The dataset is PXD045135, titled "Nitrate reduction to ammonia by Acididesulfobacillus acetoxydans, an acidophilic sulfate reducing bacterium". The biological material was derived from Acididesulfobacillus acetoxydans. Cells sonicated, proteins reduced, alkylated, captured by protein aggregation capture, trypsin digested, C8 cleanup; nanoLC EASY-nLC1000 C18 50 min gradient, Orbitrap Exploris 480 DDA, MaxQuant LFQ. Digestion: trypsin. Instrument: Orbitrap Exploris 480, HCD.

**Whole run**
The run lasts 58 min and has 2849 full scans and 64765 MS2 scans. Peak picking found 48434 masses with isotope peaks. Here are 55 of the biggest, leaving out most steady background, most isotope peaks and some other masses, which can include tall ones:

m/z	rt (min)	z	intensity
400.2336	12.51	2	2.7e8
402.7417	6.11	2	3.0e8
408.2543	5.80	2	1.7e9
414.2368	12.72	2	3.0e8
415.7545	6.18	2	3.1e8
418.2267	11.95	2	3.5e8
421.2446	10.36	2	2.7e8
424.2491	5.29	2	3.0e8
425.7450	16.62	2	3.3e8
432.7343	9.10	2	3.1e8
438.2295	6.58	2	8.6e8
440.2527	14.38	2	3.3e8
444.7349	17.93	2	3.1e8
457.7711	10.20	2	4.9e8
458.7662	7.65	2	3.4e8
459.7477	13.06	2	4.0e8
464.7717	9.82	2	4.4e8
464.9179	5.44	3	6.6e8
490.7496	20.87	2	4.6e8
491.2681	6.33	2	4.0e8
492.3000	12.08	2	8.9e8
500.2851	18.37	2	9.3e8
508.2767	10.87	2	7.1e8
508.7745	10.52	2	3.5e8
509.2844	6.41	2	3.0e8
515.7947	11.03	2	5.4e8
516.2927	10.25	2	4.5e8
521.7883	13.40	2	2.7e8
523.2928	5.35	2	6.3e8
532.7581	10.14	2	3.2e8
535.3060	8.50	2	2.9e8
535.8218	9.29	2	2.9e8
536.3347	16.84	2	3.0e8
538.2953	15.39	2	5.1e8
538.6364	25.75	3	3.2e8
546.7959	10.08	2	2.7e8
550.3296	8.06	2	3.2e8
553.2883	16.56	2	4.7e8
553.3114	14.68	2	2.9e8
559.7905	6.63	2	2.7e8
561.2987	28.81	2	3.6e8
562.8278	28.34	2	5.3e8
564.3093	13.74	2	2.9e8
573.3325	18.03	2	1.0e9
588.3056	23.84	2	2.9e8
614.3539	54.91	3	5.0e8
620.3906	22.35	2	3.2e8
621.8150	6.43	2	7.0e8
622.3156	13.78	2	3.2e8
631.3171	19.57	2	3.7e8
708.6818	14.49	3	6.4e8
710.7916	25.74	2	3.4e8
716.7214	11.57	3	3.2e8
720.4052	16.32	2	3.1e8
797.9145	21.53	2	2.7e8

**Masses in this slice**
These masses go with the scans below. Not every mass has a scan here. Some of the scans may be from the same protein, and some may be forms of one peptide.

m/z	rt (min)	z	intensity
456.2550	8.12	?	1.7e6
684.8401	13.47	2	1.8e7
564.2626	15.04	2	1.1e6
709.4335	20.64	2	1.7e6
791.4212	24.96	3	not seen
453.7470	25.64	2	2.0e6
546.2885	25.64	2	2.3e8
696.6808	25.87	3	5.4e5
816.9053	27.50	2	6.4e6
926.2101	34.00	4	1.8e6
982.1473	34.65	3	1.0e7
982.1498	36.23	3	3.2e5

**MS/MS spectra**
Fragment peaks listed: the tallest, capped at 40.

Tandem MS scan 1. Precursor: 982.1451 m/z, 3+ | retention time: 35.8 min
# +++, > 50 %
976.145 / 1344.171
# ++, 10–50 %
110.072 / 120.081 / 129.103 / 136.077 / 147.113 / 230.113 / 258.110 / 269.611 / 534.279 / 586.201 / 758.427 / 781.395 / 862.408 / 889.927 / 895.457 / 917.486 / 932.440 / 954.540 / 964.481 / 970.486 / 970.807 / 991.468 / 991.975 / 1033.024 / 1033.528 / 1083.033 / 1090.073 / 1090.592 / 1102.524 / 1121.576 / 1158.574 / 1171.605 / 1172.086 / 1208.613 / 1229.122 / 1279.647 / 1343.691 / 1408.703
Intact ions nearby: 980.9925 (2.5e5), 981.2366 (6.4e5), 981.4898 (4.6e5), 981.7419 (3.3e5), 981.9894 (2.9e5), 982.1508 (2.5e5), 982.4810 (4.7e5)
Shortlist: unassigned

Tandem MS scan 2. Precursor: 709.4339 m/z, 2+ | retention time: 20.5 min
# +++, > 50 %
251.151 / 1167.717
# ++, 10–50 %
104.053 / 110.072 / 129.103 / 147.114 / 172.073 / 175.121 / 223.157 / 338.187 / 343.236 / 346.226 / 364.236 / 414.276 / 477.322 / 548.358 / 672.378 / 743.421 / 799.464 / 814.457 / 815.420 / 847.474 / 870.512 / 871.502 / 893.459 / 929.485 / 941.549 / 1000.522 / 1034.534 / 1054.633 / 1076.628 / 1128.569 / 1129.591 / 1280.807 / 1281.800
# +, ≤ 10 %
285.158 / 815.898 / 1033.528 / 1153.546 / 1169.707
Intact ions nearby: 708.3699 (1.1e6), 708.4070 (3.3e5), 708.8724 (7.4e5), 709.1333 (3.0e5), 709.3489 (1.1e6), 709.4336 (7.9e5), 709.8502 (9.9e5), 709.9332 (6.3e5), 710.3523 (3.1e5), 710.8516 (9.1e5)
Shortlist:
  HLIIAAGGTGLAPVK 0.99
Interpreted peaks:
251.151,b2
1167.717,y13
223.157,a2
110.072,imm(H)
1054.633,y12
364.236,b3
343.236,y3
346.226,b3-H2O
941.549,y11
129.103,y1-H2O
870.512,y10
799.464,y9
548.358,b5
477.322,b4
1281.800,y14 M+1
414.276,y4
147.114,y1
1280.807,y14
Looks chimeric with: SAMGAADAAGQALGAR (2+), giving y1 175.121, y8 743.421, y9 814.457, y10 929.485, y11 1000.522

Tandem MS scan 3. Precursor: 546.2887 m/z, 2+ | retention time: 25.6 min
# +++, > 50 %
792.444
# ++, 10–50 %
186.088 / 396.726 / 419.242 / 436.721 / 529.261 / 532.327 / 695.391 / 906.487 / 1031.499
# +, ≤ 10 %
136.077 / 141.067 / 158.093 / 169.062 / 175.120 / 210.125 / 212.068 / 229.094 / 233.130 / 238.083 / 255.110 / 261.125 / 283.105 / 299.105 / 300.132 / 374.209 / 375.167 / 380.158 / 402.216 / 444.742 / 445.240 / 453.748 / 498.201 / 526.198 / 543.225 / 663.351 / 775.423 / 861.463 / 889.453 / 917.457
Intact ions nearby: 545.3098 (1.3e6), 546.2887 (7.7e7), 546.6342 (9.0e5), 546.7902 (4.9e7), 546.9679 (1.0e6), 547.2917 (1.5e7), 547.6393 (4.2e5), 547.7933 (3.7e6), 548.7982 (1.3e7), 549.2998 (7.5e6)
Shortlist:
  ANNPYLPFR 0.99
Interpreted peaks:
792.444,y6
419.242,y3
186.088,b2
532.327,y4
695.391,y5
396.726,y6++
906.487,y7
169.062,b2-NH3
283.105,b3-NH3
300.132,b3
402.216,y3-NH3
175.120,y1
261.125,internal PY
229.094,internal NN
233.130,internal PY-CO
158.093,a2
453.748,y7++
543.225,b5-NH3
374.209,internal PYL
775.423,y6-NH3
136.077,imm(Y)
375.167,internal NPY
380.158,b4-NH3
917.457,b8

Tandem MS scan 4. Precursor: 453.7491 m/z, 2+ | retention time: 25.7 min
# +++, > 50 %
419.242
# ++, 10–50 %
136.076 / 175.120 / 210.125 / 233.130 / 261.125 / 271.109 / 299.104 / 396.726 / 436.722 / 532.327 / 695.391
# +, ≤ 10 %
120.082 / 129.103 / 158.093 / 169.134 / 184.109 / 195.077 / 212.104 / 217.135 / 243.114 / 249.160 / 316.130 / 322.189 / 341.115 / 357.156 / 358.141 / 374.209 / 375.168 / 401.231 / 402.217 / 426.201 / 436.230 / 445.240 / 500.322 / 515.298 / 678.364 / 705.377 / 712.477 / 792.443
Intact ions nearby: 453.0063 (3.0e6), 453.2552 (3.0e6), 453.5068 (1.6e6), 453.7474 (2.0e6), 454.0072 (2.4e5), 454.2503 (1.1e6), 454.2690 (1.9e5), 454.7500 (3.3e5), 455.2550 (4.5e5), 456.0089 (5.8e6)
Against scan 3, the neutral mass is about 185.08 Da lighter. The two peak together, so the shorter may have broken off the longer in the ion source. Shared peaks include scan 3's y1, y3, y4, y5, y6 and y6++.
Shortlist:
  NPYLPFR 0.99
Interpreted peaks:
419.242,y3
532.327,y4
695.391,y5
175.120,y1
136.076,imm(Y)
233.130,internal PY-CO
396.726,y6++
261.125,internal PY
358.141,b3-NH3
195.077,b2-NH3
402.217,y3-NH3
375.168,b3
120.082,imm(F)
184.109,a2
212.104,b2
792.443,y6
322.189,y2
357.156,b3-H2O
374.209,internal PYL
515.298,y4-NH3
158.093,y1-NH3
678.364,y5-NH3
401.231,y3-H2O

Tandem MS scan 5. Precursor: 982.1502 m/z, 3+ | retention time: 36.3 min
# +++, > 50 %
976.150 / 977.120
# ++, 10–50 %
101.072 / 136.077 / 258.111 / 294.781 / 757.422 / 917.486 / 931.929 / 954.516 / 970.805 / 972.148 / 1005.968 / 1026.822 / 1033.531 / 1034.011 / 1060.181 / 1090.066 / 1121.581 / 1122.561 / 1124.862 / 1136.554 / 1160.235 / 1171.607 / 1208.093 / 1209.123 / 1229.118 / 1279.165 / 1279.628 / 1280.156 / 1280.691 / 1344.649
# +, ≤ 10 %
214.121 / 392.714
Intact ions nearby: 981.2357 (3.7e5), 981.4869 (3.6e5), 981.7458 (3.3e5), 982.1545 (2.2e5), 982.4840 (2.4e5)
Shortlist: no reliable match

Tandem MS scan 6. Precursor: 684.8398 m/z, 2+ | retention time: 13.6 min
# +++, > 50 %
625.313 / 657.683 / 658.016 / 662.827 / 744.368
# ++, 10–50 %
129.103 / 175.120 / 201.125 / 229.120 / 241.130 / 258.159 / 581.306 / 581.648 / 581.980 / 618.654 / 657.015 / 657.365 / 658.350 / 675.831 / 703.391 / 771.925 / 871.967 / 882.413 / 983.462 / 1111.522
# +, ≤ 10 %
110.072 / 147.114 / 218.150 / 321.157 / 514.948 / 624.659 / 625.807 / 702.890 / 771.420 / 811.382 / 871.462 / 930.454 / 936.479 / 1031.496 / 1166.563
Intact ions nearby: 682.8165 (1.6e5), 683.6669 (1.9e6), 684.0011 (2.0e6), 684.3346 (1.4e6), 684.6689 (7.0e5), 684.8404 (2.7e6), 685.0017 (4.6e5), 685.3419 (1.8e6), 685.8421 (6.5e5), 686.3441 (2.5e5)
Shortlist:
  TRQTAADWTYR 0.99
Interpreted peaks:
625.313,y4
744.368,b7
1111.522,y9
175.120,y1
983.462,y8
675.831,p-H2O++
241.130,b2-NH3
258.159,b2
882.413,y7
321.157,y2-NH3
1031.496,b9
811.382,y6
625.807,y10-NH3++
930.454,b8

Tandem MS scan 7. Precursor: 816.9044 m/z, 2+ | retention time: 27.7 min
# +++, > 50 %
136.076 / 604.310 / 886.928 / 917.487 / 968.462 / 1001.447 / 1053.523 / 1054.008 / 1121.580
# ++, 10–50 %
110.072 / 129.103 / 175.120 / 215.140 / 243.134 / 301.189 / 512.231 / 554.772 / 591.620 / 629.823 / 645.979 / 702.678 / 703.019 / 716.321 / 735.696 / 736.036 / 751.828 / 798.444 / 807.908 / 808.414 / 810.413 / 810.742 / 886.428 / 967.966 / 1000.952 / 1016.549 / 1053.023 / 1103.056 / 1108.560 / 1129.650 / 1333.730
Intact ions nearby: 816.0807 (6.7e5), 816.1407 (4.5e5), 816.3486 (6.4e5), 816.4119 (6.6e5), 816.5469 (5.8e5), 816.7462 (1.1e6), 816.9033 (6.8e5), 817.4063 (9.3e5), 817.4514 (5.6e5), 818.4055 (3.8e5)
Shortlist:
  GPYGHGFPLEQFAGR 0.90
Interpreted peaks:
917.487,y8
1121.580,y10
136.076,imm(Y)
175.120,y1
716.321,b7
512.231,b5
110.072,imm(H)
629.823,y11++

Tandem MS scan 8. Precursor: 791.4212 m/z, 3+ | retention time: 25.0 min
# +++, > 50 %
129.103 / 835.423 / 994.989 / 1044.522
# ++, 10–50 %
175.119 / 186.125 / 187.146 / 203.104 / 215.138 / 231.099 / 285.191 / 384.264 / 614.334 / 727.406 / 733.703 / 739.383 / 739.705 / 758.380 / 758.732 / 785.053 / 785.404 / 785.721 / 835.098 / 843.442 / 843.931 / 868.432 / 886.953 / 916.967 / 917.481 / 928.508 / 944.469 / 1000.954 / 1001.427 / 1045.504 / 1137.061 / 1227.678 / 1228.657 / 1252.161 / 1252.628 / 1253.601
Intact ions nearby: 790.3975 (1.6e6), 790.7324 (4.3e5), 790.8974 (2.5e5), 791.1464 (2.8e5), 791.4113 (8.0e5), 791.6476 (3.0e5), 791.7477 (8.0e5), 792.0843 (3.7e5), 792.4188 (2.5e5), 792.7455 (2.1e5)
Shortlist:
  VGKVTDSLSRQEETDYLYLR 0.90
Interpreted peaks:
994.989,y16++
1044.522,y17++
129.103,a2
886.953,y14++
944.469,y15++
843.442,y13++
384.264,b4
785.404,p-H2O+++
186.125,internal GK
231.099,internal ET
203.104,internal ET-CO
739.383,y18+++
785.721,p-NH3+++
285.191,b3
175.119,y1
727.406,y5
1137.061,y19++

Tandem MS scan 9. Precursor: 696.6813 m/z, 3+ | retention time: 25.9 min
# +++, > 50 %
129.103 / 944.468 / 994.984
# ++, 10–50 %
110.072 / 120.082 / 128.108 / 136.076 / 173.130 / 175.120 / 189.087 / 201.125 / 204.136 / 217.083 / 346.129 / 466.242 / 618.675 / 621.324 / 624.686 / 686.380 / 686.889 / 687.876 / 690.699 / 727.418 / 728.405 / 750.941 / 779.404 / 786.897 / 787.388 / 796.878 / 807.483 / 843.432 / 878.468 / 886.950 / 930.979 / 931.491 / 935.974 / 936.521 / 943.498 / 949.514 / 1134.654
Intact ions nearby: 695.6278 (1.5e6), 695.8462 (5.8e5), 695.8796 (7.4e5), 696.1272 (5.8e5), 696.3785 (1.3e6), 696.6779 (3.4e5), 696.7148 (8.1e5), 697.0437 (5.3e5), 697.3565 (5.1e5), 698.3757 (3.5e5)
Relative to scan 8, this peptide measures about 284.22 Da lighter. The peaks in common include that scan's y1, y5, y13++, y14++, y15++ and y16++.
Shortlist:
  VTDSLSRQEETDYLYLR 0.99
Interpreted peaks:
944.468,y15++
994.984,y16++
886.950,y14++
173.130,a2
201.125,b2
217.083,internal TD
175.120,y1
189.087,internal TD-CO
786.897,y12++
136.076,imm(Y)
943.498,y7
727.418,y5
843.432,y13++
346.129,internal ETD

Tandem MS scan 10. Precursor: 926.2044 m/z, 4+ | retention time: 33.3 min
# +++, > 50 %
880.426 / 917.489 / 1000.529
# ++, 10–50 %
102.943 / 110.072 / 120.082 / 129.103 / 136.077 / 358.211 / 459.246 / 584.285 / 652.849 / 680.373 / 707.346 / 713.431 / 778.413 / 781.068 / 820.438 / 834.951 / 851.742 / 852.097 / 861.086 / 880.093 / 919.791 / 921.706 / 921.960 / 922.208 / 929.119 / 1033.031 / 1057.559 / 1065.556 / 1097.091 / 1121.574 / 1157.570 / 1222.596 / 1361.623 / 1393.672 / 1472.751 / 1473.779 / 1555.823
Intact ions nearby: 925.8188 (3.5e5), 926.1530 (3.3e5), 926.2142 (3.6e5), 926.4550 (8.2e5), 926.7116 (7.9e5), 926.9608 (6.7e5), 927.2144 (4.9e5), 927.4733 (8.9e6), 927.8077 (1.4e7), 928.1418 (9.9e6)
Shortlist:
  VTDSLSRQEETDYLYLRGPYGHGFPLEQFAGR 0.90
Interpreted peaks:
917.489,y8
880.426,b23+++ M+1
459.246,y8++
880.093,b23+++
921.960,p-NH3++++
1222.596,b21++
110.072,imm(H)
922.208,p-NH3++++ M+1
929.119,b24+++
1157.570,b30+++
1121.574,y10
921.706,p-H2O++++
120.082,imm(F)
820.438,y7
707.346,y6
781.068,y20+++
136.077,imm(Y)
1033.031,y18++
1361.623,b12
861.086,b22+++
Looks chimeric with: GFELHPIGTIHTPYFSLNAPPQPNK (3+), giving y3 358.211, b5 584.285, y6 680.373, y13 1472.751

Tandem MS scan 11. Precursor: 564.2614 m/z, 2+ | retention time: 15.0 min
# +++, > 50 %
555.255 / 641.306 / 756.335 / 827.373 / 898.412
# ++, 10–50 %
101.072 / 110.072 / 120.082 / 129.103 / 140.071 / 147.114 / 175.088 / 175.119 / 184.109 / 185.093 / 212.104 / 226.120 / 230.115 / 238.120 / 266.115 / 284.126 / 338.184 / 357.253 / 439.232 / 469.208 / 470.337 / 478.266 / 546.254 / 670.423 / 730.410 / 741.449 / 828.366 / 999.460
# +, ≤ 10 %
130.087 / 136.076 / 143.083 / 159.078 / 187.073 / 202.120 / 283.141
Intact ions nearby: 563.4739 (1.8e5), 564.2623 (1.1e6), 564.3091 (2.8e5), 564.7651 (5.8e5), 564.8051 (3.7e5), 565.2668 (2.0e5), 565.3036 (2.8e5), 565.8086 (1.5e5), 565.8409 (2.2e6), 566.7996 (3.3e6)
Shortlist:
  QTAADW[Oxidation]TYR 0.90
Interpreted peaks:
555.255,p-H2O++
898.412,y7
756.335,y5
641.306,y4
827.373,y6
439.232,y3
175.119,y1
999.460,y8
212.104,b2-H2O
230.115,b2
338.184,y2
284.126,b3-NH3
469.208,b5-H2O
101.072,a1
283.141,b3-H2O
187.073,internal AD
136.076,imm(Y)
159.078,internal AD-CO
202.120,a2
143.083,internal AA

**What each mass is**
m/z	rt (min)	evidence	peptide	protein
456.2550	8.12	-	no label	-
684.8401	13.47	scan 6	TRQTAADWTYR	Cytochrome-c3 hydrogenase, gamma subunit (A0A8S0VYM7)
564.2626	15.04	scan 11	QTAADW[Oxidation]TYR	Cytochrome-c3 hydrogenase, gamma subunit (A0A8S0VYM7)
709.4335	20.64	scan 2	HLIIAAGGTGLAPVK	Cytochrome-c3 hydrogenase, gamma subunit (A0A8S0VYM7)
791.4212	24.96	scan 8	VGKVTDSLSRQEETDYLYLR	Cytochrome-c3 hydrogenase, gamma subunit (A0A8S0VYM7)
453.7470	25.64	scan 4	NPYLPFR	Cytochrome-c3 hydrogenase, gamma subunit (A0A8S0VYM7)
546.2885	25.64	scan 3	ANNPYLPFR	Cytochrome-c3 hydrogenase, gamma subunit (A0A8S0VYM7)
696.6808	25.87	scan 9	VTDSLSRQEETDYLYLR	Cytochrome-c3 hydrogenase, gamma subunit (A0A8S0VYM7)
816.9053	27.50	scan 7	GPYGHGFPLEQFAGR	Cytochrome-c3 hydrogenase, gamma subunit (A0A8S0VYM7)
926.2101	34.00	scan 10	VTDSLSRQEETDYLYLRGPYGHGFPLEQFAGR	Cytochrome-c3 hydrogenase, gamma subunit (A0A8S0VYM7)
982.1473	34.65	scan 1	no label	-
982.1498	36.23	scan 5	no label	-

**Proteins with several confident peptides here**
- Scans 2, 3, 4, 6, 7, 8, 9, 10 and 11: 9 peptides of Cytochrome-c3 hydrogenase, gamma subunit (DEACI_4026, A0A8S0VYM7). These scans cover residues 2-10, 17-27 and 69-118 of its 298 residues.